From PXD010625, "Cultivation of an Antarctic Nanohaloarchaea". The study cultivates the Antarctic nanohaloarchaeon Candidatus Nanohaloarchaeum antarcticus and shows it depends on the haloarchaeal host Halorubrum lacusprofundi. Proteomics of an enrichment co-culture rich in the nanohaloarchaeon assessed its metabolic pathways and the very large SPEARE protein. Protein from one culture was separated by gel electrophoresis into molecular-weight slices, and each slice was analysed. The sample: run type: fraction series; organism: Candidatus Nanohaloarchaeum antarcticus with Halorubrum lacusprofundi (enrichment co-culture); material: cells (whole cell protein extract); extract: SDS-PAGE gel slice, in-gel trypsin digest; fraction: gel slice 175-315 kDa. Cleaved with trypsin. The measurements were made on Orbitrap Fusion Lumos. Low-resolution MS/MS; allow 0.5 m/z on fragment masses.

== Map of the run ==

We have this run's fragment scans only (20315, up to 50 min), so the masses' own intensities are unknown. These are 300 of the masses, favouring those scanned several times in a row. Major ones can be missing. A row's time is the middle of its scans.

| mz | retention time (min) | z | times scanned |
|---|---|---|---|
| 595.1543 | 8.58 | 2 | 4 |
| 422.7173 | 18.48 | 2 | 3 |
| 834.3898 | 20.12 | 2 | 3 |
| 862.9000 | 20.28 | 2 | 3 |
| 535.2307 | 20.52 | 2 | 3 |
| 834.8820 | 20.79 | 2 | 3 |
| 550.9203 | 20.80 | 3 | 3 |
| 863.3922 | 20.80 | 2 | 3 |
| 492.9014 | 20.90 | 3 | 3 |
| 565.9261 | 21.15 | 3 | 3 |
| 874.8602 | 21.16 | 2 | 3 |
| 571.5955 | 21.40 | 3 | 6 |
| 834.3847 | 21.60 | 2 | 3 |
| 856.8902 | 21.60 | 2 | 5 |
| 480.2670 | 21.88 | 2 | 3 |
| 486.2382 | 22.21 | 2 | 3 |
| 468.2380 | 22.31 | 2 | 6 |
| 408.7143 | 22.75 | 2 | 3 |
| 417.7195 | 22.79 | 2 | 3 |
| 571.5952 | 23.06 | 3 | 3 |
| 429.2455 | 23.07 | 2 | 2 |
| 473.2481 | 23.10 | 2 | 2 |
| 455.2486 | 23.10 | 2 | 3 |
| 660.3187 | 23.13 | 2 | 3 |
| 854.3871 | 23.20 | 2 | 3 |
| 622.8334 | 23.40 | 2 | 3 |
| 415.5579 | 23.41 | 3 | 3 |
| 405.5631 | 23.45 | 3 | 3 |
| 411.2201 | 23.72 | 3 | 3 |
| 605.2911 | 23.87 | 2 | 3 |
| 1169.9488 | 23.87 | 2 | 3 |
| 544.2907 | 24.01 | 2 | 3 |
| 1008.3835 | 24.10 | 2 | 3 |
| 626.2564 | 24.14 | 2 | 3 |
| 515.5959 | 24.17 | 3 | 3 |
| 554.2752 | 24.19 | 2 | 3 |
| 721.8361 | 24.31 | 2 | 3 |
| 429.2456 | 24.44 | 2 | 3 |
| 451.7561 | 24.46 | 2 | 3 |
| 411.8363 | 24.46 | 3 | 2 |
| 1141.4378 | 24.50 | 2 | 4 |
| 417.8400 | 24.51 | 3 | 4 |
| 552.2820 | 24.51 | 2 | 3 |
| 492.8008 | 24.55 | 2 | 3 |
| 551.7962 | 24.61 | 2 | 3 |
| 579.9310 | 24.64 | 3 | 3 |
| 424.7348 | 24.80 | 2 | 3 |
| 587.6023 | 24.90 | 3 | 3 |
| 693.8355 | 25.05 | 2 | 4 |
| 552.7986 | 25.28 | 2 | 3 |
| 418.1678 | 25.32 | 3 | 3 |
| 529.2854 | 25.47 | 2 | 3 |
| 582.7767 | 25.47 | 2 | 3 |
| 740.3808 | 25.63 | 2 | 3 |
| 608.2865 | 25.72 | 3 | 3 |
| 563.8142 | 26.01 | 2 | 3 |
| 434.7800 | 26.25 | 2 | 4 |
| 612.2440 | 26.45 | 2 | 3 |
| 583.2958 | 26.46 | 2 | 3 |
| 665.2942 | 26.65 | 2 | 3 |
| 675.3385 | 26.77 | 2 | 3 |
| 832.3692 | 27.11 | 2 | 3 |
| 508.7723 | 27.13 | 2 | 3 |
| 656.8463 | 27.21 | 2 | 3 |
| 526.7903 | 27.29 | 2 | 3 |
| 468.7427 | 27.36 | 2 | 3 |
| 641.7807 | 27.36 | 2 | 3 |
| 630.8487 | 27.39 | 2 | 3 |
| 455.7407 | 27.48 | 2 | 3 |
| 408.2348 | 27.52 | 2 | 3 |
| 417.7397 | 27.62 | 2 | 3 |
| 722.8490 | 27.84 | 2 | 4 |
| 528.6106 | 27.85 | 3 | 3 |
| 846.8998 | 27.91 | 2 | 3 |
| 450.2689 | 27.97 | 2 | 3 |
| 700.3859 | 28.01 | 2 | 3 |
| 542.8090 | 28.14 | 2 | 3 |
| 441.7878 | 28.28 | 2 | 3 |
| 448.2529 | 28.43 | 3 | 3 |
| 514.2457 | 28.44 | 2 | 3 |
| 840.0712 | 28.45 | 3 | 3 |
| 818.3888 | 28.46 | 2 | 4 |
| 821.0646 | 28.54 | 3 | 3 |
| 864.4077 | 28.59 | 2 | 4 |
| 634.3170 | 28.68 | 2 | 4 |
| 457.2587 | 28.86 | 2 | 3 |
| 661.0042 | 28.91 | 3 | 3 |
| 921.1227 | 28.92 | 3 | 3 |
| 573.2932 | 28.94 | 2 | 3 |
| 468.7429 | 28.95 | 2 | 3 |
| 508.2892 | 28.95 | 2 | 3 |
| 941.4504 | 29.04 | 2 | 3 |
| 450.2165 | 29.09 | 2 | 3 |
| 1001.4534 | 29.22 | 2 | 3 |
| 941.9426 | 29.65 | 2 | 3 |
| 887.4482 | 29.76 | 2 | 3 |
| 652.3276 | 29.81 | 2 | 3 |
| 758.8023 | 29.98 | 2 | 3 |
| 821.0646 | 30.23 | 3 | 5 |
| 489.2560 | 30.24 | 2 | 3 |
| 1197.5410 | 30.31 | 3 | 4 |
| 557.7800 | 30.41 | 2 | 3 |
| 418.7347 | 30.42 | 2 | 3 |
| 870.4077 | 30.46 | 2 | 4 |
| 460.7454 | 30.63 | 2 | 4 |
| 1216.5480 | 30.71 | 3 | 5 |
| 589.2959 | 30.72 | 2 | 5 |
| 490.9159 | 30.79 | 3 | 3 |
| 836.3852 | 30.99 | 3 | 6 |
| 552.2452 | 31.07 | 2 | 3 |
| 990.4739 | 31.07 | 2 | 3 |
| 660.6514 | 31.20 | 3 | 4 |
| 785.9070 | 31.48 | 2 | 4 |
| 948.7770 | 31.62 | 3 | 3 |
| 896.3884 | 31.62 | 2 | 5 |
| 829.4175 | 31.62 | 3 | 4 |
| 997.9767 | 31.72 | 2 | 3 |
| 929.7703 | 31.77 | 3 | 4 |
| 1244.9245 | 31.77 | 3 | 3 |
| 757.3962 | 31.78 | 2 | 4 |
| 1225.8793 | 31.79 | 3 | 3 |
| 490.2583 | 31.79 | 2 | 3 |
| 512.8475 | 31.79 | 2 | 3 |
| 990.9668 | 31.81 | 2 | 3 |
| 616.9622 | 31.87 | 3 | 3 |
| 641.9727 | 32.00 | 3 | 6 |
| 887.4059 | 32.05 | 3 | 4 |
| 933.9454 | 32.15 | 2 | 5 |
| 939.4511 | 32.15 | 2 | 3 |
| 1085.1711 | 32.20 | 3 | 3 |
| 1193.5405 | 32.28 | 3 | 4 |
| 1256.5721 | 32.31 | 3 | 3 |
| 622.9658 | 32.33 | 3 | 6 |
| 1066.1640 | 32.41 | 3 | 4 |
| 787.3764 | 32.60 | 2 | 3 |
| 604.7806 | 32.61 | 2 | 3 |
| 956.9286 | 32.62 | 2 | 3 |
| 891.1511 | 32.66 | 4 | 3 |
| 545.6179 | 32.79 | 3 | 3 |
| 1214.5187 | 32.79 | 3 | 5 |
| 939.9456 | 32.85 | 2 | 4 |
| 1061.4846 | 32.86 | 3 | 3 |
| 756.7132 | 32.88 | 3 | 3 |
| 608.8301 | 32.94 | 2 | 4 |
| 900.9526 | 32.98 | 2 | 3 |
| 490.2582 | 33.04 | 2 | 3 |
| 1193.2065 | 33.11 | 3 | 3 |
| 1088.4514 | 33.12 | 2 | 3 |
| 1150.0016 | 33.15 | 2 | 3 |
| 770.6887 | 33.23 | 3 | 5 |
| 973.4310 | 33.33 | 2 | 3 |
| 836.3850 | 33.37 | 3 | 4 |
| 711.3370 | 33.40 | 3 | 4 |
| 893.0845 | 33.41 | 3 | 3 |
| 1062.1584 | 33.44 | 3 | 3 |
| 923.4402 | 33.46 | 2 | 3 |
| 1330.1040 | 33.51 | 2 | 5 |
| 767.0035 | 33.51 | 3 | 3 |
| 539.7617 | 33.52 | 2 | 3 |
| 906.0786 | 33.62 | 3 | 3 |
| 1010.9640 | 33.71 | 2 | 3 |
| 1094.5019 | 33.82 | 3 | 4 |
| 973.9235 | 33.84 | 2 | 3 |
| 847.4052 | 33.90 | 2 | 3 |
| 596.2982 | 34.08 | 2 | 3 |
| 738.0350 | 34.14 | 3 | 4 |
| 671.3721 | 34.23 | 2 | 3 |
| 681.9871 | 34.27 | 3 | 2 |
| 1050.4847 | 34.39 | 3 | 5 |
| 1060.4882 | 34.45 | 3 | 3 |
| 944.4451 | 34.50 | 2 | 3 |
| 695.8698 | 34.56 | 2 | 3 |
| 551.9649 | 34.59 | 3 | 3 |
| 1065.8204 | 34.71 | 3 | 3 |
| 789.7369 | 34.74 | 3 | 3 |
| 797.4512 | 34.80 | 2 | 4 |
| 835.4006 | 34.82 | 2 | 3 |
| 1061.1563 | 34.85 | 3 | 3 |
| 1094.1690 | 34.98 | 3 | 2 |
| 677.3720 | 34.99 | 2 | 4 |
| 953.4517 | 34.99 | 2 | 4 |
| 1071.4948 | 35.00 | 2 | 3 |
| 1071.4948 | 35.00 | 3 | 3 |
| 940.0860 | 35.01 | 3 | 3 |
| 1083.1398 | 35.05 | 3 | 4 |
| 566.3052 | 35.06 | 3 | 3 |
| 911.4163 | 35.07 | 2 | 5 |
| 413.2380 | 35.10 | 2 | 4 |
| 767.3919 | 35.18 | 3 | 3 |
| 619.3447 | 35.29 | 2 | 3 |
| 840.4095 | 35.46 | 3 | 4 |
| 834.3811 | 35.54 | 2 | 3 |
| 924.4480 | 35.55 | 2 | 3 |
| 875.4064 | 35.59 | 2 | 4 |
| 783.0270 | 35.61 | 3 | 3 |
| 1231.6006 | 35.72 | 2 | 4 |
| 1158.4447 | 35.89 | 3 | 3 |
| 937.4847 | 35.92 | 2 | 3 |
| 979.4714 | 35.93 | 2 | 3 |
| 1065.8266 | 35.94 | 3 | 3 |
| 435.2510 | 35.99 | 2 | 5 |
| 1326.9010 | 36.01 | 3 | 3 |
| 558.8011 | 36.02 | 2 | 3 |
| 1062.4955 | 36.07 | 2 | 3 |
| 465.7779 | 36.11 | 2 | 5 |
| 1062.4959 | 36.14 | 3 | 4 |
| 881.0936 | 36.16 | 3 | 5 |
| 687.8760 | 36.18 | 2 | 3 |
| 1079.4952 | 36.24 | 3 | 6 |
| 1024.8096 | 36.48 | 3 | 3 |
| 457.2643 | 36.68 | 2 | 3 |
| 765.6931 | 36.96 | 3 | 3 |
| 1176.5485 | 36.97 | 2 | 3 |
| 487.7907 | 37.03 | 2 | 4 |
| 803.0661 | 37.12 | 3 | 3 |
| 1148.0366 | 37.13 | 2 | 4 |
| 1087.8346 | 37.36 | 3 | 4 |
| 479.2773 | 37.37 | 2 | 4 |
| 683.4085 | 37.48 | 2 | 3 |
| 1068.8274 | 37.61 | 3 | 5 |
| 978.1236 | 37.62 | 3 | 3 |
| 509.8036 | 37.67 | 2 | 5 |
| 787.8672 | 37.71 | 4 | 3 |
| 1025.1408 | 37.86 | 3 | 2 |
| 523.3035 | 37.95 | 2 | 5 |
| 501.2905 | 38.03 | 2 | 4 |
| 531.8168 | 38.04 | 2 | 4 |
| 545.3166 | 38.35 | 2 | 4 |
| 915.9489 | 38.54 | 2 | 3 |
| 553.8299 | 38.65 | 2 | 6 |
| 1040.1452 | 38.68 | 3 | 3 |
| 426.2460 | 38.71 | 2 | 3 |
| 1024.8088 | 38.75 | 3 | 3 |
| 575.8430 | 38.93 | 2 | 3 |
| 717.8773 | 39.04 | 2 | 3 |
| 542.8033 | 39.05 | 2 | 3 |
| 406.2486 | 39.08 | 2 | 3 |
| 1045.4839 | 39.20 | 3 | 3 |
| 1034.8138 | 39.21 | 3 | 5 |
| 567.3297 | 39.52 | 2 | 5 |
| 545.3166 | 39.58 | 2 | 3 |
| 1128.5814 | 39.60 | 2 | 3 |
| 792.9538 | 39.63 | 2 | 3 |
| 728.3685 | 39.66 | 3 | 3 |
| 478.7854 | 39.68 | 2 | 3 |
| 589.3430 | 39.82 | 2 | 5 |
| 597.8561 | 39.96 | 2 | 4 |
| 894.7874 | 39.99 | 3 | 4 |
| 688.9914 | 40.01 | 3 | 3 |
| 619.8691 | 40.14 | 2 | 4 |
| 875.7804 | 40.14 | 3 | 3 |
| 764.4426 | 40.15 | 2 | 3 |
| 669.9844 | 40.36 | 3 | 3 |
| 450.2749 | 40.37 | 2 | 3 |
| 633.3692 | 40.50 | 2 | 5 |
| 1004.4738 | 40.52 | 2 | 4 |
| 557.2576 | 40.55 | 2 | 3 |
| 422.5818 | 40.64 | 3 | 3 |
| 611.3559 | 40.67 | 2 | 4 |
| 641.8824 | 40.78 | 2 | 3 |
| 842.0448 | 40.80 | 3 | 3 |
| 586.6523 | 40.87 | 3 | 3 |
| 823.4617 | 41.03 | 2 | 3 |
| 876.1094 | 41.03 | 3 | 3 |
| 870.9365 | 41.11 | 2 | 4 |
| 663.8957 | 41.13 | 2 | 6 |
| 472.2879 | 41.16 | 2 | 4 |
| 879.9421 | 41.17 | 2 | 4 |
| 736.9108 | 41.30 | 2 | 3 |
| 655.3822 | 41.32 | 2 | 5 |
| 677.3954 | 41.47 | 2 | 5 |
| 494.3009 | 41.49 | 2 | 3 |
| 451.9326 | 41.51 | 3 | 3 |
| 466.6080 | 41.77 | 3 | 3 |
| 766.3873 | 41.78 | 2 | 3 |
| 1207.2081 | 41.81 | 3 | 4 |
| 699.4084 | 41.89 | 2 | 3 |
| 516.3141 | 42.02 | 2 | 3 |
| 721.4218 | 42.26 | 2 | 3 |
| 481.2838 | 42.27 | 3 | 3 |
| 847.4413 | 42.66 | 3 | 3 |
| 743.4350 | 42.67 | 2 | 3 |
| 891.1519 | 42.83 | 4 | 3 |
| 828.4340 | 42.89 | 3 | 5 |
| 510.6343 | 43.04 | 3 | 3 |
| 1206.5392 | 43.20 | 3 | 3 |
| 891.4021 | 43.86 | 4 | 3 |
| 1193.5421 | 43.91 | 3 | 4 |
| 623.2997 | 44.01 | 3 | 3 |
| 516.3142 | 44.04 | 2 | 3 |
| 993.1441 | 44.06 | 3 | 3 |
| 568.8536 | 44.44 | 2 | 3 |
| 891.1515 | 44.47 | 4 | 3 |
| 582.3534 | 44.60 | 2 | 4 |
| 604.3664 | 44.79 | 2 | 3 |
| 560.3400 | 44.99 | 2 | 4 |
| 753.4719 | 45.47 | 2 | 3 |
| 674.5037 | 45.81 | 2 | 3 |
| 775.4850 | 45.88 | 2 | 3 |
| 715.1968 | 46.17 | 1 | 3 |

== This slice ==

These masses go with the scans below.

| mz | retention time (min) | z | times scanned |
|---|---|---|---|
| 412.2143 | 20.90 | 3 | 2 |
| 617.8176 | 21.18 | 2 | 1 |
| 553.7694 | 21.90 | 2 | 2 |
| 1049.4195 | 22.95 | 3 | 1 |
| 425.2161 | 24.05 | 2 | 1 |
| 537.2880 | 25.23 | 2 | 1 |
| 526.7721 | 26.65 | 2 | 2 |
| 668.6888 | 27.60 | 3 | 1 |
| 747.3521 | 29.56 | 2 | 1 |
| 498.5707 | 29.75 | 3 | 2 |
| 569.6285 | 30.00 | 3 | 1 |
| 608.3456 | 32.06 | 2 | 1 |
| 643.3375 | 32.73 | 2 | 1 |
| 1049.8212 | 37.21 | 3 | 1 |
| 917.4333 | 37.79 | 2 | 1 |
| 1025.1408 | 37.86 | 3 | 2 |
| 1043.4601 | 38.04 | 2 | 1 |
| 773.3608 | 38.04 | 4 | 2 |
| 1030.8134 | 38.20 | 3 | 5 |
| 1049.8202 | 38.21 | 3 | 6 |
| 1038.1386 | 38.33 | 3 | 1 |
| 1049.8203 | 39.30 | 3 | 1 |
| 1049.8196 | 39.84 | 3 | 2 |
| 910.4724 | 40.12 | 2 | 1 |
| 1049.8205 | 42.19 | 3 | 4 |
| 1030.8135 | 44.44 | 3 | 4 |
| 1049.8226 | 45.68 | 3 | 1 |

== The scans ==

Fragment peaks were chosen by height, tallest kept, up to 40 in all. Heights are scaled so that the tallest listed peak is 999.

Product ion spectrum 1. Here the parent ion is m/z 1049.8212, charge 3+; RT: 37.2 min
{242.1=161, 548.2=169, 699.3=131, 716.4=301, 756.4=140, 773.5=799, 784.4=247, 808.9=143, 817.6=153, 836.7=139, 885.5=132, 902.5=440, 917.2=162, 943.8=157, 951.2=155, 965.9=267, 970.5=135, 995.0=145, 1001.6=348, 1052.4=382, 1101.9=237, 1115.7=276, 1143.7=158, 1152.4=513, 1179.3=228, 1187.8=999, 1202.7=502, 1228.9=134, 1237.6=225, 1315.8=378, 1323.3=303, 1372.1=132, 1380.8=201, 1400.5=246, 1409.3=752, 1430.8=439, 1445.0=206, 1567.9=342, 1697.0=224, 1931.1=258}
Plausible peptides:
* GTTAGDD(+57.02)VATVTASFEHDLSNVEGPAGTTNR - 50%
* GTTAGD(+57.02)DVATVTASFEHDLSNVEGPAGTTNR - 35%
Too few site-determining ions to place the modification firmly.
Fragment annotation, assuming the first: 242.1 = b3-H2O, 548.2 = y5, 716.4 = y7, 756.4 = b8-H2O, 773.5 = y8, 784.4 = y15(2+), 885.5 = y9-NH3, 902.5 = y9, 917.2 = b18(2+), 965.9 = y18(2+), 1001.6 = y10, 1052.4 = y20(2+), 1101.9 = y21(2+), 1115.7 = y11, 1152.4 = y22(2+), 1179.3 = b23-H2O(2+) or y23-NH3(2+), 1187.8 = y23(2+), 1202.7 = y12, 1237.6 = y24(2+), 1315.8 = y13, 1323.3 = y25(2+), 1380.8 = y26(2+), 1400.5 = y27-H2O(2+), 1409.3 = y27(2+), 1430.8 = y14, 1445.0 = y28(2+), 1567.9 = y15, 1697.0 = y16, 1931.1 = y18

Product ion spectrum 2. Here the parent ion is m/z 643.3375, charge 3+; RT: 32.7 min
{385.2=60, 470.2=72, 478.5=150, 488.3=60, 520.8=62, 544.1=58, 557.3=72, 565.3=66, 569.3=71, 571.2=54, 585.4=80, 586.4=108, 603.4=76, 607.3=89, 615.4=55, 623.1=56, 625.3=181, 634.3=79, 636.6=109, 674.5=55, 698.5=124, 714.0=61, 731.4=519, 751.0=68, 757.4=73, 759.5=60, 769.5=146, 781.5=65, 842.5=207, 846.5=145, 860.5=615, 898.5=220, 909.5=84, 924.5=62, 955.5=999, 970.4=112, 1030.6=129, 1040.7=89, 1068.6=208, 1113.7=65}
Plausible peptides:
* IGRIEEAEGIEGADDLLK - 99%
Fragment annotation: 385.2 = b7(2+), 478.5 = b9(2+) or y9-H2O(2+), 488.3 = y4, 569.3 = b5, 585.4 = y5-H2O, 586.4 = y5-NH3, 603.4 = y5, 674.5 = y6, 698.5 = b6, 731.4 = y7, 769.5 = b7, 842.5 = y8-H2O, 860.5 = y8, 898.5 = b8, 955.5 = b9, 1030.6 = y10, 1068.6 = b10

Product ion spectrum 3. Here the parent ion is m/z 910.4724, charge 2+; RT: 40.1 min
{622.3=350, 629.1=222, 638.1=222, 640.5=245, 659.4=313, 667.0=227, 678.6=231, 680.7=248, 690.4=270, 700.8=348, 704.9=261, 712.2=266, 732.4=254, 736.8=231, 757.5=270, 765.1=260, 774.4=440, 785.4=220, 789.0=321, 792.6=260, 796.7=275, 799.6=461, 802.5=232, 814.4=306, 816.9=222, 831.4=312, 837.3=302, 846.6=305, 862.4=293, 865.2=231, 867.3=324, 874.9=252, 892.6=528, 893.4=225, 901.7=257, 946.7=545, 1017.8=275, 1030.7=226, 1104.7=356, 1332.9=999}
Plausible peptides:
* ALSTDPMSAFGGIVALNR - 90%
Fragment annotation: 667.0 = y13(2+), 785.4 = b8-H2O, 799.6 = y8, 901.7 = precursor-H2O(2+), 946.7 = y9, 1017.8 = y10, 1104.7 = y11, 1332.9 = y13

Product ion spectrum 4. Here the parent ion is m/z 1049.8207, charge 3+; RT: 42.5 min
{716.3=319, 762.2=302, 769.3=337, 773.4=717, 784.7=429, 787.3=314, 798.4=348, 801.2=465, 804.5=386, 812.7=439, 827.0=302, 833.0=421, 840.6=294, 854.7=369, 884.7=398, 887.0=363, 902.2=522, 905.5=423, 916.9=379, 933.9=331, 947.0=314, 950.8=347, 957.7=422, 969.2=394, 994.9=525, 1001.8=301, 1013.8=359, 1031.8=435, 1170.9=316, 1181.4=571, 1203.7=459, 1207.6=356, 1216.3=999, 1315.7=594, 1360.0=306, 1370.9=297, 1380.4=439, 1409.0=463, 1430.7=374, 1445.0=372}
Plausible peptides:
* GTTAGDDVATVTASFEH(+57.02)DLSNVEGPAGTTNR - 25%
* GTTAGDDVATVTASFE(+57.02)HDLSNVEGPAGTTNR - 5%
Too few site-determining ions to place the modification firmly.
Fragment annotation, assuming the first: 716.3 = y7, 773.4 = y8, 902.2 = y9, 916.9 = b18(2+), 994.9 = y18(2+), 1216.3 = y23(2+), 1315.7 = y13, 1370.9 = b28-H2O(2+), 1430.7 = y14, 1445.0 = y28(2+)

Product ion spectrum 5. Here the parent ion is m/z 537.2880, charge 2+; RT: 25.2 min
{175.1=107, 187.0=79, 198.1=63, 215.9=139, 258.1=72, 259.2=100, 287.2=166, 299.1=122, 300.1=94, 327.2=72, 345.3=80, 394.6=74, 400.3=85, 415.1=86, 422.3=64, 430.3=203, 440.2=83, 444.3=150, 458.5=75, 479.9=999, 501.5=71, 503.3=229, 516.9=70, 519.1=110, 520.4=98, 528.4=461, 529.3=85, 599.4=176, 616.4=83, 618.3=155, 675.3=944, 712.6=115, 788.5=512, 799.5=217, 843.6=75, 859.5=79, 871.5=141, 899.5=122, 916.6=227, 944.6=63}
Plausible peptides:
* EGAATDVVRR - 80%
Fragment annotation: 175.1 = y1, 187.0 = b2, 258.1 = b3, 430.3 = y3, 444.3 = y8(2+), 528.4 = precursor-H2O(2+), 799.5 = y7-NH3, 899.5 = b9, 944.6 = y9

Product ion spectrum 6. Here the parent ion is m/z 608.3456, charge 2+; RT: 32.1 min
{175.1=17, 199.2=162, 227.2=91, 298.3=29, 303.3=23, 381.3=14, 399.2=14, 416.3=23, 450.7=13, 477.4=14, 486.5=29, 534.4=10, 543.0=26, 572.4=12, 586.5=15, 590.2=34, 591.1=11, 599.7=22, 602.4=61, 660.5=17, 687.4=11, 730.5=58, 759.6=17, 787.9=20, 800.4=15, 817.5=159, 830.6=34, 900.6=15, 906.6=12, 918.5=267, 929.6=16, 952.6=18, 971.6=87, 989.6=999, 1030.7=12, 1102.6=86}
Plausible peptides:
* IIATSQWLQR - 99%
Fragment annotation: 199.2 = a2, 227.2 = b2, 298.3 = b3, 303.3 = y2, 381.3 = b4-H2O, 416.3 = y3, 543.0 = y9-H2O(2+), 602.4 = y4, 730.5 = y5, 817.5 = y6, 918.5 = y7, 971.6 = y8-H2O, 989.6 = y8, 1102.6 = y9

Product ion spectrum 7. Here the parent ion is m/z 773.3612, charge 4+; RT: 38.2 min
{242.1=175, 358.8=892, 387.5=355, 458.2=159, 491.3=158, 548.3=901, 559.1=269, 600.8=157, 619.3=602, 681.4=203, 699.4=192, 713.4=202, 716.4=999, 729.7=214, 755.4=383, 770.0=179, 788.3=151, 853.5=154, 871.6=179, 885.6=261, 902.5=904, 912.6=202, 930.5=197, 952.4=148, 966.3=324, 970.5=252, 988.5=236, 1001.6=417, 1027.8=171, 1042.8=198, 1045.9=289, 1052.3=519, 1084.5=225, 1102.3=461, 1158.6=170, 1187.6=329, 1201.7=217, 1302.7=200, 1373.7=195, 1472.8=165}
Plausible peptides:
* GTTAGDDVATVTASFEHDLSNVEGPAGTTNR - 90%
Fragment annotation: 358.8 = y7(2+), 387.5 = y8(2+), 491.3 = y4, 548.3 = y5, 619.3 = y6, 699.4 = b8-H2O or y7-NH3, 716.4 = y7, 755.4 = y8-H2O, 788.3 = b9, 902.5 = y9, 966.3 = y18(2+), 970.5 = b11-H2O, 988.5 = b11 or b20(2+), 1001.6 = y10, 1045.9 = b21(2+), 1052.3 = y20(2+), 1187.6 = y23(2+)

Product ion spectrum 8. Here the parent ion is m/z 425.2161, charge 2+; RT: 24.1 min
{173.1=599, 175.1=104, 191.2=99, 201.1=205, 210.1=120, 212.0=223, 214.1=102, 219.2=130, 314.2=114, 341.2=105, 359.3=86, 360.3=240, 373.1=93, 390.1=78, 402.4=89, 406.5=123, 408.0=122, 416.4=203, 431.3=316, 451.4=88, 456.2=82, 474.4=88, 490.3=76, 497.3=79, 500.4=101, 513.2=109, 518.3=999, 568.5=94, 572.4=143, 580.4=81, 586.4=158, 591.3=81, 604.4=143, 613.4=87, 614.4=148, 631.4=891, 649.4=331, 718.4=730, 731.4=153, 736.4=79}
Plausible peptides:
* MSLSAGAGR - 98%
Fragment annotation: 175.1 = y1, 191.2 = a2, 201.1 = b2-H2O, 214.1 = y2-H2O, 219.2 = b2, 314.2 = b3-H2O, 360.3 = y4, 416.4 = precursor-H2O(2+), 431.3 = y5, 490.3 = b5, 518.3 = y6, 613.4 = y7-H2O, 614.4 = y7-NH3, 631.4 = y7, 718.4 = y8

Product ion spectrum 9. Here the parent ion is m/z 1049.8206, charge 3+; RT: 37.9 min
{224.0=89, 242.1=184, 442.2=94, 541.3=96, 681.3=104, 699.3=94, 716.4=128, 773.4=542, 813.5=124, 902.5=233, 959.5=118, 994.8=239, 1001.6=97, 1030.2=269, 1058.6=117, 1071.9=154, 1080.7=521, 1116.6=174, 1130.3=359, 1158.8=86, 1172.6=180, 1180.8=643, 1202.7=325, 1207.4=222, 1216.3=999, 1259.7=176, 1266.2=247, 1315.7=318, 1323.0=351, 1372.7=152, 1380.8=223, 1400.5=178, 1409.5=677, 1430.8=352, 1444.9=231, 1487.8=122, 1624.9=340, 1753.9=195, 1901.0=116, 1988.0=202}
Plausible peptides:
* GTTAGDDVATVTASFEHDLSNVE(+57.02)GPAGTTNR - 45%
* GTTAGDDVATVTASFEH(+57.02)DLSNVEGPAGTTNR - 15%
* GTTAGDDVATVTASFEHD(+57.02)LSNVEGPAGTTNR - 10%
Too few site-determining ions to place the modification firmly.
Fragment annotation, assuming the first: 242.1 = b3-H2O, 699.3 = b8-H2O, 716.4 = y7, 773.4 = y8, 959.5 = y9, 994.8 = y18(2+), 1030.2 = y19(2+), 1058.6 = y10, 1080.7 = y20(2+), 1130.3 = y21(2+), 1172.6 = y11, 1180.8 = y22(2+), 1216.3 = y23(2+), 1259.7 = y12, 1323.0 = y25(2+), 1372.7 = y13, 1380.8 = y26(2+), 1400.5 = y27-H2O(2+), 1409.5 = y27(2+), 1444.9 = y28(2+), 1487.8 = y14, 1624.9 = y15, 1753.9 = y16, 1901.0 = y17, 1988.0 = y18

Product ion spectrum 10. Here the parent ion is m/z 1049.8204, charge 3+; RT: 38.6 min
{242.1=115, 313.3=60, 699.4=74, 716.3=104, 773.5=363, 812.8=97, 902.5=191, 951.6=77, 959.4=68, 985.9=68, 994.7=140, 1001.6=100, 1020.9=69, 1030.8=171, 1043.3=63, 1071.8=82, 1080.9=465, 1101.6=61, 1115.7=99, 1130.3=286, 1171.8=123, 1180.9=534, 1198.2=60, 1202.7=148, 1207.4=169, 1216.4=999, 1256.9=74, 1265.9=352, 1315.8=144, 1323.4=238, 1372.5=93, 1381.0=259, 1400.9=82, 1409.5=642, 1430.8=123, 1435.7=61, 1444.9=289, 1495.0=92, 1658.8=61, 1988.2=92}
Against scan 7, the neutral mass is about 57.02 Da heavier. Shared peaks include scan 7's y9 and y10. Moved by the same mass, divided by the ion's charge: scan 7's y7 to 773.5 (y8 here), y18(2+) to 994.7, y20(2+) to 1080.9, y23(2+) to 1216.4.
Plausible peptides:
* GTTAGDDVATVTASFEH(+57.02)DLSNVEGPAGTTNR - 75%
* GTTAGDDVATVTASFE(+57.02)HDLSNVEGPAGTTNR - 10%
* GTTAGDDVATVTASFEHD(+57.02)LSNVEGPAGTTNR - 5%
Too few site-determining ions to place the modification firmly.
Fragment annotation, assuming the first: 242.1 = b3-H2O, 313.3 = b4-H2O, 716.3 = y7 or y14(2+), 773.5 = y8, 812.8 = y15(2+), 902.5 = y9, 994.7 = y18(2+), 1001.6 = y10, 1020.9 = y19-H2O(2+), 1071.8 = y20-H2O(2+), 1080.9 = y20(2+), 1115.7 = y11, 1130.3 = y21(2+), 1171.8 = y22-H2O(2+), 1180.9 = y22(2+), 1202.7 = y12, 1216.4 = y23(2+), 1265.9 = y24(2+), 1315.8 = y13, 1323.4 = y25(2+), 1381.0 = y26(2+), 1409.5 = y27(2+), 1430.8 = y14, 1435.7 = y28-H2O(2+), 1444.9 = y28(2+), 1495.0 = y29(2+)

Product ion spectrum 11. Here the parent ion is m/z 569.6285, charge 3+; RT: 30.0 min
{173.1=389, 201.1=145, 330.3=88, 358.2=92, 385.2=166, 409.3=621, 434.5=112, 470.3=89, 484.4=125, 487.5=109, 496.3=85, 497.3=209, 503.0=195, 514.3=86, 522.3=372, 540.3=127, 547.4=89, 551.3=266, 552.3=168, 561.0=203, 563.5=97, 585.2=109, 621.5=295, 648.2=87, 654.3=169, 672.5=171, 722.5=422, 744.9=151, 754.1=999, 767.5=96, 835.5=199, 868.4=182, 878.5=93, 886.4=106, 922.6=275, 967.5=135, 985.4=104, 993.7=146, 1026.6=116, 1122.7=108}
Plausible peptides:
* TVPDGDEASLTVLPHR - 99%
Fragment annotation: 173.1 = a2, 201.1 = b2, 409.3 = y3, 470.3 = b5, 484.4 = b10-H2O(2+), 497.3 = y9(2+) or y14-H2O(3+), 503.0 = y14(3+), 522.3 = y4, 585.2 = b6, 621.5 = y5, 648.2 = y12(2+), 722.5 = y6, 744.9 = y14-H2O(2+), 754.1 = y14(2+), 835.5 = y7, 922.6 = y8, 985.4 = b10, 993.7 = y9, 1122.7 = y10

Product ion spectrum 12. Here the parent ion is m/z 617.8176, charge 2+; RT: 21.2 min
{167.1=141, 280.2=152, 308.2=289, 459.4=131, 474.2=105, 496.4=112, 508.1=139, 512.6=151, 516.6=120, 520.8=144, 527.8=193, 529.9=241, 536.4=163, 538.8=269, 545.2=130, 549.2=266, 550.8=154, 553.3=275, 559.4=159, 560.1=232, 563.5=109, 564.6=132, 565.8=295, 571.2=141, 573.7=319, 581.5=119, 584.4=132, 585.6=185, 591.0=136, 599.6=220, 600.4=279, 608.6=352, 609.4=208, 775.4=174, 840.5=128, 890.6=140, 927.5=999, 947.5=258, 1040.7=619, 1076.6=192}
Plausible peptides:
* H(+57.02)LSSAHAELGR - 60%
* (+57.02)-HLSSAHAELGR - 30%
Too few site-determining ions to place the modification firmly.
Fragment annotation, assuming the first: 167.1 = a1, 280.2 = a2, 308.2 = b2, 474.2 = y4, 520.8 = y10(2+), 545.2 = y5, 553.3 = b5, 608.6 = precursor-H2O(2+), 840.5 = y8, 890.6 = b8, 927.5 = y9, 1040.7 = y10

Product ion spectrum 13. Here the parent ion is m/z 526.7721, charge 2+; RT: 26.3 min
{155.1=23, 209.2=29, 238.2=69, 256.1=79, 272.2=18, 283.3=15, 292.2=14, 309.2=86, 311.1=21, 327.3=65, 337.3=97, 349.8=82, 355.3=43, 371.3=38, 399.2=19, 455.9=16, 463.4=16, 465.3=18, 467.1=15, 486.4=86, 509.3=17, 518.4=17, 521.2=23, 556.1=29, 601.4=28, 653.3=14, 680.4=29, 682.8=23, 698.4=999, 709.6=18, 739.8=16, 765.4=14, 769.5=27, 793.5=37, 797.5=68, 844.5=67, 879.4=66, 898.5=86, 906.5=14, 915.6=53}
Plausible peptides:
* GPTVPDDVPR - 99%
Fragment annotation: 155.1 = b2, 238.2 = b3-H2O, 256.1 = b3, 272.2 = y2, 327.3 = a4, 337.3 = b4-H2O, 349.8 = y6(2+), 355.3 = b4, 371.3 = y3, 486.4 = y4, 601.4 = y5, 680.4 = y6-H2O, 698.4 = y6, 797.5 = y7, 898.5 = y8

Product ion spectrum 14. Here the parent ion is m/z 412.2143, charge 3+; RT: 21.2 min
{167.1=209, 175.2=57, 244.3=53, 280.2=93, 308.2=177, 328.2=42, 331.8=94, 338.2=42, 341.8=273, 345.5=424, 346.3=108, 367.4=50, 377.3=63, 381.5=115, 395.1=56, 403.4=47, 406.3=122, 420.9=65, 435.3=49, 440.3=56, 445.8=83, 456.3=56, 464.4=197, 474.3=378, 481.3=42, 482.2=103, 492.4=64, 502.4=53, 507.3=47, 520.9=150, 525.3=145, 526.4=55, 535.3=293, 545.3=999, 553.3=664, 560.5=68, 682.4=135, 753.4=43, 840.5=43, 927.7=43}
Plausible peptides:
* (+57.02)-HLSSAHAELGR - 50%
* H(+57.02)LSSAHAELGR - 35%
Too few site-determining ions to place the modification firmly.
Fragment annotation, assuming the first: 167.1 = a1, 175.2 = y1, 280.2 = a2, 308.2 = b2, 328.2 = y3-NH3, 341.8 = y6(2+), 345.5 = b6(2+), 381.5 = b7(2+), 406.3 = precursor-H2O(3+), 420.9 = y8(2+), 445.8 = b8(2+), 456.3 = y4-H2O, 464.4 = y9(2+), 474.3 = y4, 482.2 = b4, 502.4 = b9(2+), 520.9 = y10(2+), 525.3 = a5, 535.3 = b5-H2O, 545.3 = y5, 553.3 = b5, 682.4 = y6, 753.4 = y7, 840.5 = y8

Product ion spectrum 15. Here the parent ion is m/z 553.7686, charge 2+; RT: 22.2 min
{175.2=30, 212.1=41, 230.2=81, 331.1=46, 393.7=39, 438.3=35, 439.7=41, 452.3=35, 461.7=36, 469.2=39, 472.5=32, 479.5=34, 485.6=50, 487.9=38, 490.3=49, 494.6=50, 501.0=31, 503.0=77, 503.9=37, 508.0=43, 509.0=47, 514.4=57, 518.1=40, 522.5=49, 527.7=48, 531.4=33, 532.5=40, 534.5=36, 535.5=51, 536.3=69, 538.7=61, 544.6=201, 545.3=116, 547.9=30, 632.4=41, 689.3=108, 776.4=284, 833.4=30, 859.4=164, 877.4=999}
Plausible peptides:
* TKTSGYMYR - 99%
Fragment annotation: 175.2 = y1, 212.1 = b2-H2O, 230.2 = b2, 331.1 = b3, 452.3 = y3-NH3, 469.2 = y3, 544.6 = precursor-H2O(2+), 632.4 = y4, 689.3 = y5, 776.4 = y6, 859.4 = y7-H2O, 877.4 = y7

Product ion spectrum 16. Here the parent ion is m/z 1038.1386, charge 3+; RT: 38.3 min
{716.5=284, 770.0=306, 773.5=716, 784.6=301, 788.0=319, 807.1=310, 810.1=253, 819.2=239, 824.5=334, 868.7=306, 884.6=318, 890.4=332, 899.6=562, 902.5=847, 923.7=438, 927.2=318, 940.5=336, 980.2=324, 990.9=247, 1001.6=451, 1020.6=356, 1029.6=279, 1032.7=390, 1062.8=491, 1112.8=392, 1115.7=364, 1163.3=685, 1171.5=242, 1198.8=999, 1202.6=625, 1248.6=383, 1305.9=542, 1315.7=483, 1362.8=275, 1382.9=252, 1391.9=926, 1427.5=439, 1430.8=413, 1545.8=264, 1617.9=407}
Compared with scan 7, the neutral mass is about 21.98 Da heavier. Shared peaks include that scan's y7, y9 and y10. Moved by the same mass, divided by the ion's charge: scan 7's y23(2+) to 1198.8.
Plausible peptides:
* GTTAGDDVATVTASFEHDLSNVEGPAGTTNR plus a sodium ion in place of a proton (+21.982 Da), site not determined - 90%
Fragment annotation: 716.5 = y7, 773.5 = y8, 784.6 = y15(2+), 899.6 = b18(2+), 902.5 = y9, 990.9 = b20-H2O(2+) or b20-NH3(2+), 1001.6 = y10, 1112.8 = y21(2+), 1115.7 = y11, 1163.3 = y22(2+), 1198.8 = y23(2+), 1202.6 = y12, 1248.6 = y24(2+), 1305.9 = y25(2+), 1315.7 = y13, 1382.9 = y27-H2O(2+), 1391.9 = y27(2+), 1427.5 = y28(2+), 1430.8 = y14, 1545.8 = b16

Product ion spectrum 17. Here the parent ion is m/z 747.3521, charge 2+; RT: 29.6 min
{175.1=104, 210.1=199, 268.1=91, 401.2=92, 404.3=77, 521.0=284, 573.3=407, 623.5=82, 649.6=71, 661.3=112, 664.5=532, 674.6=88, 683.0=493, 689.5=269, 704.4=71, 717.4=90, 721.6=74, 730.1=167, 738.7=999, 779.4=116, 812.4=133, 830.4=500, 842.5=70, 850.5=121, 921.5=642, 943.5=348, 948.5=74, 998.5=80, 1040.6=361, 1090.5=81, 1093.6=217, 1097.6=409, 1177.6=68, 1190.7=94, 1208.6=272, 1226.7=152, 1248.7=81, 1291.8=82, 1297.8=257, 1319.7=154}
Plausible peptides:
* ERDGDAADLFSAAR - 99%
Fragment annotation: 175.1 = y1, 268.1 = b2-H2O, 401.2 = b3, 404.3 = y4, 573.3 = b5, 664.5 = y6, 683.0 = y13(2+), 738.7 = precursor-H2O(2+), 779.4 = y7, 812.4 = b8-H2O, 830.4 = b8, 850.5 = y8, 921.5 = y9, 943.5 = b9, 1090.5 = b10, 1093.6 = y11, 1177.6 = b11, 1190.7 = y12-H2O, 1208.6 = y12, 1248.7 = b12, 1319.7 = b13

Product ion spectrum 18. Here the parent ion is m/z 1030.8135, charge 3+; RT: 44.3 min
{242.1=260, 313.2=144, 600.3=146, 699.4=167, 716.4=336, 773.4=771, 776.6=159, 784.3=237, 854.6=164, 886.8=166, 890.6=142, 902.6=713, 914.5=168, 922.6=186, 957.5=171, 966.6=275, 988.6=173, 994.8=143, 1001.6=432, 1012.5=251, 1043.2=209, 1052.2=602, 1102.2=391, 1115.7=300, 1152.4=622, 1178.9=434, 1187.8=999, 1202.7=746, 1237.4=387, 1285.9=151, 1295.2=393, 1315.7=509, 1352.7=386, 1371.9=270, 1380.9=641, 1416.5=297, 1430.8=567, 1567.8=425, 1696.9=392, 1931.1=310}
The same neutral mass as scan 7, at another charge, but 6 min later. The peaks in common include scan 7's y7, y9, y10, y20(2+) and y23(2+).
Plausible peptides:
* GTTAGDDVATVTASFEHDLSNVEGPAGTTNR - 99%
Fragment annotation: 242.1 = b3-H2O, 313.2 = b4-H2O, 600.3 = b7-H2O, 699.4 = b8-H2O, 716.4 = y7, 773.4 = y8, 784.3 = y15(2+), 902.6 = y9, 922.6 = y17(2+), 988.6 = b11 or b20(2+), 1001.6 = y10, 1043.2 = y20-H2O(2+), 1052.2 = y20(2+), 1115.7 = y11, 1152.4 = y22(2+), 1187.8 = y23(2+), 1202.7 = y12, 1237.4 = y24(2+), 1285.9 = y25-H2O(2+), 1315.7 = y13, 1371.9 = y27-H2O(2+), 1380.9 = y27(2+), 1416.5 = y28(2+), 1430.8 = y14, 1567.8 = y15, 1696.9 = y16, 1931.1 = y18

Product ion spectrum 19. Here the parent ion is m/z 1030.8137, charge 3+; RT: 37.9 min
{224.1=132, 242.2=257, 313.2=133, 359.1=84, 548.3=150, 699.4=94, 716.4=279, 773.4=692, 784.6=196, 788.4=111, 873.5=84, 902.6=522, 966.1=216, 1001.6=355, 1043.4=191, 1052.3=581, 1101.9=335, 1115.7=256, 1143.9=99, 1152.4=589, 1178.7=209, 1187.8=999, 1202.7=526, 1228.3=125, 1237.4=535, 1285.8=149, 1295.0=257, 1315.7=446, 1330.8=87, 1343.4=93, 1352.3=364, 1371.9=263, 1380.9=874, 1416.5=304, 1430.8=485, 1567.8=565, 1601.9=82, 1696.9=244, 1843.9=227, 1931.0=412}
The same precursor as scan 18, but 6 min earlier. Shared peaks include that scan's y16, y18, y20(2+), y22(2+), y23(2+), y24(2+), y27(2+) and y28(2+).
Plausible peptides:
* GTTAGDDVATVTASFEHDLSNVEGPAGTTNR - 99%
Fragment annotation: 242.2 = b3-H2O, 313.2 = b4-H2O, 359.1 = b8(2+) or y7(2+), 548.3 = y5, 699.4 = b8-H2O or y7-NH3, 716.4 = y7, 773.4 = y8, 784.6 = y15(2+), 788.4 = b9, 902.6 = y9, 966.1 = y18(2+), 1001.6 = y10 or y19(2+), 1043.4 = y20-H2O(2+) or y20-NH3(2+), 1052.3 = y20(2+), 1101.9 = y21(2+), 1115.7 = y11, 1152.4 = y22(2+), 1178.7 = y23-H2O(2+), 1187.8 = y23(2+), 1202.7 = y12, 1237.4 = y24(2+), 1285.8 = y25-H2O(2+), 1295.0 = y25(2+), 1315.7 = y13, 1343.4 = y26-H2O(2+), 1352.3 = y26(2+), 1371.9 = y27-H2O(2+), 1380.9 = y27(2+), 1416.5 = y28(2+), 1430.8 = y14, 1567.8 = y15, 1696.9 = y16, 1843.9 = y17, 1931.0 = y18

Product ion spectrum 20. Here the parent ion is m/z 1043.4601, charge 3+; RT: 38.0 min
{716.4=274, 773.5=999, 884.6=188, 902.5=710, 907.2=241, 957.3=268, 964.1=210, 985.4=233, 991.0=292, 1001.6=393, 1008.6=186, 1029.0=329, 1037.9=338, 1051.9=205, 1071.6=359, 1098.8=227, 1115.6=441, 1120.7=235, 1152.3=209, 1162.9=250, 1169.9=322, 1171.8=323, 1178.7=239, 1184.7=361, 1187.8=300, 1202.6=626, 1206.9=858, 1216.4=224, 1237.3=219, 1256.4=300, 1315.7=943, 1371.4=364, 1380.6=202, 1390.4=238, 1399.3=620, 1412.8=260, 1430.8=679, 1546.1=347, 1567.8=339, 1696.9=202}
Compared with scan 19, this peptide measures about 37.94 Da heavier. The peaks in common include scan 19's y13, y14, y15, y16, y20(2+), y22(2+), y23(2+) and y24(2+). Moved by the same mass, divided by the ion's charge: scan 19's y26(2+) to 1371.4.
Plausible peptides:
* GTTAGDDVATVTASFEHDLSNVEGPAGTTNR, carrying a calcium ion in place of two protons (+37.947 Da) at an undetermined site - 90%
Fragment annotation: 716.4 = y7, 773.5 = y8, 884.6 = y9-H2O, 902.5 = y9, 907.2 = b18(2+), 957.3 = y28(3+) or y18-H2O(2+), 964.1 = b19(2+), 991.0 = y29(3+), 1001.6 = y10 or y19(2+), 1037.9 = precursor-H2O(3+), 1051.9 = y20(2+), 1115.6 = y11, 1152.3 = y22(2+), 1178.7 = b23(2+) or y23-H2O(2+), 1187.8 = y23(2+), 1202.6 = y12, 1206.9 = b24(2+), 1237.3 = y24(2+), 1315.7 = y13, 1371.4 = y26(2+), 1412.8 = y14-H2O, 1430.8 = y14, 1567.8 = y15, 1696.9 = y16

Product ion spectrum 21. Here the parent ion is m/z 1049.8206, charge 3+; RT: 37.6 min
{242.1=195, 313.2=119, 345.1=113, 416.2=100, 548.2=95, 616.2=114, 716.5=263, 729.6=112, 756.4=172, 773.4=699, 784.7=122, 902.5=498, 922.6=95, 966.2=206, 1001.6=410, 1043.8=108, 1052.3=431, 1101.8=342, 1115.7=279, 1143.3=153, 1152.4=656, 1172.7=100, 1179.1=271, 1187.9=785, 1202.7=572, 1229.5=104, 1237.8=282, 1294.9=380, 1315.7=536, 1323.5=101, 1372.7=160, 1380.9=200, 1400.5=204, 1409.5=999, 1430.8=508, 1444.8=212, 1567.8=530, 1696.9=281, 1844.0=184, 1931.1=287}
Plausible peptides:
* GTTAGD(+57.02)DVATVTASFEHDLSNVEGPAGTTNR - 40%
* GTTAGDD(+57.02)VATVTASFEHDLSNVEGPAGTTNR - 30%
Too few site-determining ions to place the modification firmly.
Fragment annotation, assuming the first: 313.2 = b4-H2O, 548.2 = y5, 716.5 = y7, 756.4 = b8-H2O or y8-NH3, 773.4 = y8, 784.7 = y15(2+), 902.5 = y9, 922.6 = y17(2+), 966.2 = y18(2+), 1001.6 = y10, 1052.3 = y20(2+), 1101.8 = y21(2+), 1115.7 = y11, 1143.3 = y22-H2O(2+), 1152.4 = y22(2+), 1187.9 = y23(2+), 1202.7 = y12, 1294.9 = y25(2+), 1315.7 = y13, 1380.9 = y26(2+), 1400.5 = y27-H2O(2+), 1409.5 = y27(2+), 1430.8 = y14, 1444.8 = y28(2+), 1567.8 = y15, 1696.9 = y16, 1844.0 = y17, 1931.1 = y18

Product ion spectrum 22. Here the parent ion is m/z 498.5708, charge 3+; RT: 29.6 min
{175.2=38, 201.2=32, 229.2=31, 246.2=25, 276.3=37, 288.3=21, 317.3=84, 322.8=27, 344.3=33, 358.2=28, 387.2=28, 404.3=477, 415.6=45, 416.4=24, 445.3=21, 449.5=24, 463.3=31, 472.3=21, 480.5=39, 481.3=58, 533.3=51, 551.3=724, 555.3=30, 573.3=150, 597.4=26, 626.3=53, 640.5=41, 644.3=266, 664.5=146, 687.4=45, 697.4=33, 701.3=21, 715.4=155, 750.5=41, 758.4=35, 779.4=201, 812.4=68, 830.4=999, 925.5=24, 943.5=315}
Same neutral mass as scan 17, in a different charge state and at about the same time. The peaks in common include scan 17's b5, b8, b9, y1, y4, y6 and y7.
Plausible peptides:
* ERDGDAADLFSAAR - 99%
Fragment annotation: 175.2 = y1, 201.2 = b3(2+), 229.2 = y2-NH3, 246.2 = y2, 276.3 = y5(2+), 317.3 = y3, 322.8 = b6(2+), 358.2 = b7(2+), 387.2 = y4-NH3, 404.3 = y4, 415.6 = b8(2+), 463.3 = b9-H2O(2+), 472.3 = b9(2+), 533.3 = y5-H2O, 551.3 = y5, 555.3 = b5-H2O, 573.3 = b5, 626.3 = b6-H2O, 644.3 = b6, 664.5 = y6, 715.4 = b7, 779.4 = y7, 812.4 = b8-H2O, 830.4 = b8, 925.5 = b9-H2O, 943.5 = b9

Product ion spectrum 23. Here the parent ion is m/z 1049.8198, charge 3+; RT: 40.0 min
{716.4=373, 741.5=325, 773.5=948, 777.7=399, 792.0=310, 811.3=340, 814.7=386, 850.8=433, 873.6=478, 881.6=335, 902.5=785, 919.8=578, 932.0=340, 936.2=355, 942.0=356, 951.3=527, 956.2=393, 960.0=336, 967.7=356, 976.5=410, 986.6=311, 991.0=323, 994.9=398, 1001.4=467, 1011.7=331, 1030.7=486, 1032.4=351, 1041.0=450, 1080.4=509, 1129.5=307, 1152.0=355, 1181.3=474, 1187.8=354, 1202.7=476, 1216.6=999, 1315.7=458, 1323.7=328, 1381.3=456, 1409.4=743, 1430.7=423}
Plausible peptides: unassigned

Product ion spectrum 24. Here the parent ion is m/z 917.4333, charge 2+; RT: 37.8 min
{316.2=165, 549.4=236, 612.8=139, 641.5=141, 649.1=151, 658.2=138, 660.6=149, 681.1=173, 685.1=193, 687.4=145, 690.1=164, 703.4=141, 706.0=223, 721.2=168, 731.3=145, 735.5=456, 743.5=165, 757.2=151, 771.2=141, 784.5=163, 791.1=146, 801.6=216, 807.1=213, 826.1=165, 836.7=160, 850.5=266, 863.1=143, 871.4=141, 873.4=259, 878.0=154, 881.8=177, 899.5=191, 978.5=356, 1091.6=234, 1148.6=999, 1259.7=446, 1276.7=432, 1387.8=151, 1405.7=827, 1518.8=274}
Plausible peptides:
* EWIEQGLQDWC(+57.02)ITR - 99%
Fragment annotation: 316.2 = b2, 549.4 = y4, 703.4 = y11(2+), 735.5 = y5, 743.5 = b6, 850.5 = y6, 978.5 = y7, 1091.6 = y8, 1148.6 = y9, 1259.7 = y10-NH3, 1276.7 = y10, 1387.8 = y11-H2O, 1405.7 = y11, 1518.8 = y12

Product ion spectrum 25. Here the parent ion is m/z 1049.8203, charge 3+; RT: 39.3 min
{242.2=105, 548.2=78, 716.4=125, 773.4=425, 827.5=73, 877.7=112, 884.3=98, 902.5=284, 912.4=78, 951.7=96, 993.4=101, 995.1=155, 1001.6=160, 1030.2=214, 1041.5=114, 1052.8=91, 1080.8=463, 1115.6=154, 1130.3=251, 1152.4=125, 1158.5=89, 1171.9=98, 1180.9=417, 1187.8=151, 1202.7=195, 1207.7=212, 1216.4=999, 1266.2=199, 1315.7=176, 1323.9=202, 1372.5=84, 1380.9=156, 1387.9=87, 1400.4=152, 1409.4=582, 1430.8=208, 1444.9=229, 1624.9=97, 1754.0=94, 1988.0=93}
Relative to scan 19, the neutral mass is about 57.02 Da heavier. Recurring here: that scan's y5, y7, y8, y9, y11, y12, y13 and y14. Moved by the same mass, divided by the ion's charge: scan 19's y15 to 1624.9, y16 to 1754.0, y18 to 1988.0, y20(2+) to 1080.8, y21(2+) to 1130.3.
Plausible peptides:
* GTTAGDDVATVTASFEH(+57.02)DLSNVEGPAGTTNR - 55%
* GTTAGDDVATVTASFE(+57.02)HDLSNVEGPAGTTNR - 10%
Too few site-determining ions to place the modification firmly.
Fragment annotation, assuming the first: 242.2 = b3-H2O, 548.2 = y5, 716.4 = y7, 773.4 = y8, 877.7 = y16(2+), 902.5 = y9, 1001.6 = y10, 1030.2 = y19(2+), 1080.8 = y20(2+), 1115.6 = y11, 1130.3 = y21(2+), 1171.9 = y22-H2O(2+), 1180.9 = y22(2+), 1202.7 = y12, 1216.4 = y23(2+), 1315.7 = y13, 1380.9 = y26(2+), 1400.4 = y27-H2O(2+), 1409.4 = y27(2+), 1430.8 = y14, 1444.9 = y28(2+), 1624.9 = y15, 1754.0 = y16, 1988.0 = y18

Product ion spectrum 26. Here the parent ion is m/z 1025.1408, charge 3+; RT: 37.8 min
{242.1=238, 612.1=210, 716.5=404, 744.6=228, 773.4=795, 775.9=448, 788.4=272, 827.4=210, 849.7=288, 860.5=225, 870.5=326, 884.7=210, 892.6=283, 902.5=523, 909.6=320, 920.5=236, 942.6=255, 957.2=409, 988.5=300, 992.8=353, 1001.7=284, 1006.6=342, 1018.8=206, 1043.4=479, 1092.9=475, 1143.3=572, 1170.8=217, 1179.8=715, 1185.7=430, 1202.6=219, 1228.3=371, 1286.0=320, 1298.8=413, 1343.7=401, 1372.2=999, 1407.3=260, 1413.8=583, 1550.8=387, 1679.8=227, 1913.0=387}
Compared with scan 7, the neutral mass is about 17.02 Da lighter. Recurring here: scan 7's b9, y7, y9 and y10. Shifted by that mass, divided by the ion's charge: that scan's y20(2+) to 1043.4.
Plausible peptides:
* GTTAGDDVATVTASFEHDLSN(-17.03)VEGPAGTTNR - 70%
Fragment annotation: 242.1 = b3-H2O, 716.5 = y7, 773.4 = y8, 775.9 = y15(2+), 788.4 = b9, 884.7 = y9-H2O, 902.5 = y9, 988.5 = b11 or b20(2+), 992.8 = y19(2+), 1001.7 = y10, 1006.6 = y30(3+), 1043.4 = y20(2+), 1092.9 = y21(2+), 1170.8 = b24-H2O(2+) or y23-NH3(2+), 1185.7 = y12, 1228.3 = b25(2+), 1286.0 = y25(2+), 1298.8 = y13, 1343.7 = y26(2+), 1372.2 = y27(2+), 1413.8 = y14, 1550.8 = y15, 1679.8 = y16

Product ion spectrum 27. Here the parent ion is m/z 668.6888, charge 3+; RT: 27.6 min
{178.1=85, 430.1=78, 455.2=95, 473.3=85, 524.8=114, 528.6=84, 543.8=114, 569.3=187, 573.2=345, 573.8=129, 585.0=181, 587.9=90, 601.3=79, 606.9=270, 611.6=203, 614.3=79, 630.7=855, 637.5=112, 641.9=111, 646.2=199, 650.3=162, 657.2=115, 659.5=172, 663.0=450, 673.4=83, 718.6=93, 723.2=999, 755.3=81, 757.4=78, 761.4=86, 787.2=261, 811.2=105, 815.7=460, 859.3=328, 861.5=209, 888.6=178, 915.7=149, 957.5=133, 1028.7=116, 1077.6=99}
Plausible peptides:
* DGDSGKIYIVQARPETVR - 99%
Fragment annotation: 524.8 = b10(2+), 528.6 = y9(2+), 573.2 = y15(3+), 585.0 = y10(2+), 601.3 = y5, 611.6 = y16(3+), 630.7 = y17(3+), 663.0 = precursor-H2O(3+), 673.4 = b7, 723.2 = y12(2+), 757.4 = y6, 787.2 = y13(2+), 815.7 = y14(2+) or b15(2+), 859.3 = y15(2+), 915.7 = b17(2+)

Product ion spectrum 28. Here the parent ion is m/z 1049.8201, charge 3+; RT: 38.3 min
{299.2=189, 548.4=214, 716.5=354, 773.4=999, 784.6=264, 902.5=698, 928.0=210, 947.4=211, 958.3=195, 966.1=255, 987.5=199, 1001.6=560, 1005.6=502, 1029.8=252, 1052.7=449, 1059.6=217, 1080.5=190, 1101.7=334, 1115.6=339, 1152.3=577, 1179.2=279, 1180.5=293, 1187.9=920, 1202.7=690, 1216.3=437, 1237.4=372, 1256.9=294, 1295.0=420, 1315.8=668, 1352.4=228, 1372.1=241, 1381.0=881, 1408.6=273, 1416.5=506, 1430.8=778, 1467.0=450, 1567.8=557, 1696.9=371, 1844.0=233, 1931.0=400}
Plausible peptides:
* (+57.02)-GTTAGDDVATVTASFEHDLSNVEGPAGTTNR - 20%
* GTTAGD(+57.02)DVATVTASFEHDLSNVEGPAGTTNR - 10%
* GTTAGDDVATVTASFE(+57.02)HDLSNVEGPAGTTNR - 5%
* GTTAGDD(+57.02)VATVTASFEHDLSNVEGPAGTTNR - 5%
Too few site-determining ions to place the modification firmly.
Fragment annotation, assuming the first: 299.2 = b3-H2O, 548.4 = y5, 716.5 = y7, 773.4 = y8, 784.6 = y15(2+), 902.5 = y9, 966.1 = y18(2+), 1001.6 = y10, 1101.7 = y21(2+), 1115.6 = y11, 1152.3 = y22(2+), 1187.9 = y23(2+), 1202.7 = y12, 1237.4 = y24(2+), 1256.9 = b25-NH3(2+), 1295.0 = y25(2+), 1315.8 = y13, 1352.4 = y26(2+), 1372.1 = y27-H2O(2+) or y27-NH3(2+), 1381.0 = y27(2+), 1416.5 = y28(2+), 1430.8 = y14, 1467.0 = y29(2+), 1567.8 = y15, 1696.9 = y16, 1844.0 = y17, 1931.0 = y18

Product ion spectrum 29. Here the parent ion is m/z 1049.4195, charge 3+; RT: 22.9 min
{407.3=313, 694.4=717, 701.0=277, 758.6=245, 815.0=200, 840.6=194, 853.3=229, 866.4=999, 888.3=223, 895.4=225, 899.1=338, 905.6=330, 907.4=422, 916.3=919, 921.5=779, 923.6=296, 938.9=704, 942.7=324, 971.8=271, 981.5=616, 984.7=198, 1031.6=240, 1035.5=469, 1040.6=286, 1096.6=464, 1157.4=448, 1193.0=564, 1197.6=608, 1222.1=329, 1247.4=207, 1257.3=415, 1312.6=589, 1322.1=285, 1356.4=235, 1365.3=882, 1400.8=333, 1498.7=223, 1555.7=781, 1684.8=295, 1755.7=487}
Plausible peptides:
* TSGTASEEANEGEKAEGGEDTDDGDTADTMR - 99%
Fragment annotation: 407.3 = y3, 694.4 = y6, 853.3 = b18(2+), 866.4 = y8, 942.7 = y18(2+), 981.5 = y9, 1035.5 = y20(2+), 1096.6 = y10, 1157.4 = y22(2+), 1193.0 = y23(2+), 1197.6 = y11, 1257.3 = y24(2+), 1312.6 = y12, 1356.4 = y26-H2O(2+), 1365.3 = y26(2+), 1400.8 = y27(2+), 1498.7 = y14, 1555.7 = y15, 1684.8 = y16, 1755.7 = y17

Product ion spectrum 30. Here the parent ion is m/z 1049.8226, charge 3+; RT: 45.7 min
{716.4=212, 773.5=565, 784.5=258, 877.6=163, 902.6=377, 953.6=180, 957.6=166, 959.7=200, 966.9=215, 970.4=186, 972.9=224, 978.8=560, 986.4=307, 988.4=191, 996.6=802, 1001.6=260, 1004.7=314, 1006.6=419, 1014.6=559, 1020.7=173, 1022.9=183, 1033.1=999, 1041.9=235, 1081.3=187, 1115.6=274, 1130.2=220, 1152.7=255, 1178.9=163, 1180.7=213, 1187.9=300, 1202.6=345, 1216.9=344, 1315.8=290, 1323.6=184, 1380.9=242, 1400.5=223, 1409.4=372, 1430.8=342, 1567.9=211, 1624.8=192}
Plausible peptides:
* GTTAGDDVATVTASFE(+57.02)HDLSNVEGPAGTTNR - 45%
* GTTAGDDVATVTASFEH(+57.02)DLSNVEGPAGTTNR - 20%
* GTTAGDDVATVTASFEHD(+57.02)LSNVEGPAGTTNR - 5%
Too few site-determining ions to place the modification firmly.
Fragment annotation, assuming the first: 716.4 = y7, 773.5 = y8, 784.5 = y15(2+), 877.6 = y16(2+), 902.6 = y9, 988.4 = b11, 1001.6 = y10, 1115.6 = y11, 1130.2 = y21(2+), 1180.7 = y22(2+), 1187.9 = b23(2+), 1202.6 = y12, 1216.9 = b24(2+), 1315.8 = y13, 1323.6 = y25(2+), 1380.9 = y26(2+), 1409.4 = y27(2+), 1430.8 = y14, 1567.9 = y15

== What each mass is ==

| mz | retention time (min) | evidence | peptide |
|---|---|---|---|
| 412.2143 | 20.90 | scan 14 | (+57.02)-HLSSAHAELGR (site uncertain) |
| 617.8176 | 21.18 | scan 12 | H(+57.02)LSSAHAELGR (site uncertain) |
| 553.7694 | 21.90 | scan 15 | TKTSGYMYR |
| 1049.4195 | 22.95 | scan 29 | TSGTASEEANEGEKAEGGEDTDDGDTADTMR |
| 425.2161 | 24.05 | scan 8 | MSLSAGAGR |
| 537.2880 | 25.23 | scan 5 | EGAATDVVRR (uncertain) |
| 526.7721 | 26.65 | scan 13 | GPTVPDDVPR |
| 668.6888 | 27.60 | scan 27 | DGDSGKIYIVQARPETVR |
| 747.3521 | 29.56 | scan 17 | ERDGDAADLFSAAR |
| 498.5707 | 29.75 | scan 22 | ERDGDAADLFSAAR |
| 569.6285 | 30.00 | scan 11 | TVPDGDEASLTVLPHR |
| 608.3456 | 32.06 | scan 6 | IIATSQWLQR |
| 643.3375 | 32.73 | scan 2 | IGRIEEAEGIEGADDLLK |
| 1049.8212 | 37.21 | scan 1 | GTTAGDD(+57.02)VATVTASFEHDLSNVEGPAGTTNR (site uncertain) |
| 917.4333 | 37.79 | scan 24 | EWIEQGLQDWC(+57.02)ITR |
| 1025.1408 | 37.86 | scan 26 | GTTAGDDVATVTASFEHDLSN(-17.03)VEGPAGTTNR (uncertain) |
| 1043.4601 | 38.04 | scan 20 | GTTAGDDVATVTASFEHDLSNVEGPAGTTNR plus a calcium ion in place of two protons (+37.947 Da), site not determined |
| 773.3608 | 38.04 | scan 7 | GTTAGDDVATVTASFEHDLSNVEGPAGTTNR |
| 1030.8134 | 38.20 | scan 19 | GTTAGDDVATVTASFEHDLSNVEGPAGTTNR |
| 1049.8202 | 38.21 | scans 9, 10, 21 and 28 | GTTAGDDVATVTASFEH(+57.02)DLSNVEGPAGTTNR (site uncertain) |
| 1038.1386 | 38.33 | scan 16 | GTTAGDDVATVTASFEHDLSNVEGPAGTTNR with a sodium ion in place of a proton (+21.982 Da) (unlocalised) |
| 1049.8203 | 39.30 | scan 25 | GTTAGDDVATVTASFEH(+57.02)DLSNVEGPAGTTNR (uncertain) |
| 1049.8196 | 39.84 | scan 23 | not assigned |
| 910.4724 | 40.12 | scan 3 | ALSTDPMSAFGGIVALNR |
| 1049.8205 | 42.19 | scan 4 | GTTAGDDVATVTASFEH(+57.02)DLSNVEGPAGTTNR (only a guess) |
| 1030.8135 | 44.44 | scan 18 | GTTAGDDVATVTASFEHDLSNVEGPAGTTNR |
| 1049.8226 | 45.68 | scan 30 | GTTAGDDVATVTASFE(+57.02)HDLSNVEGPAGTTNR (only a guess) |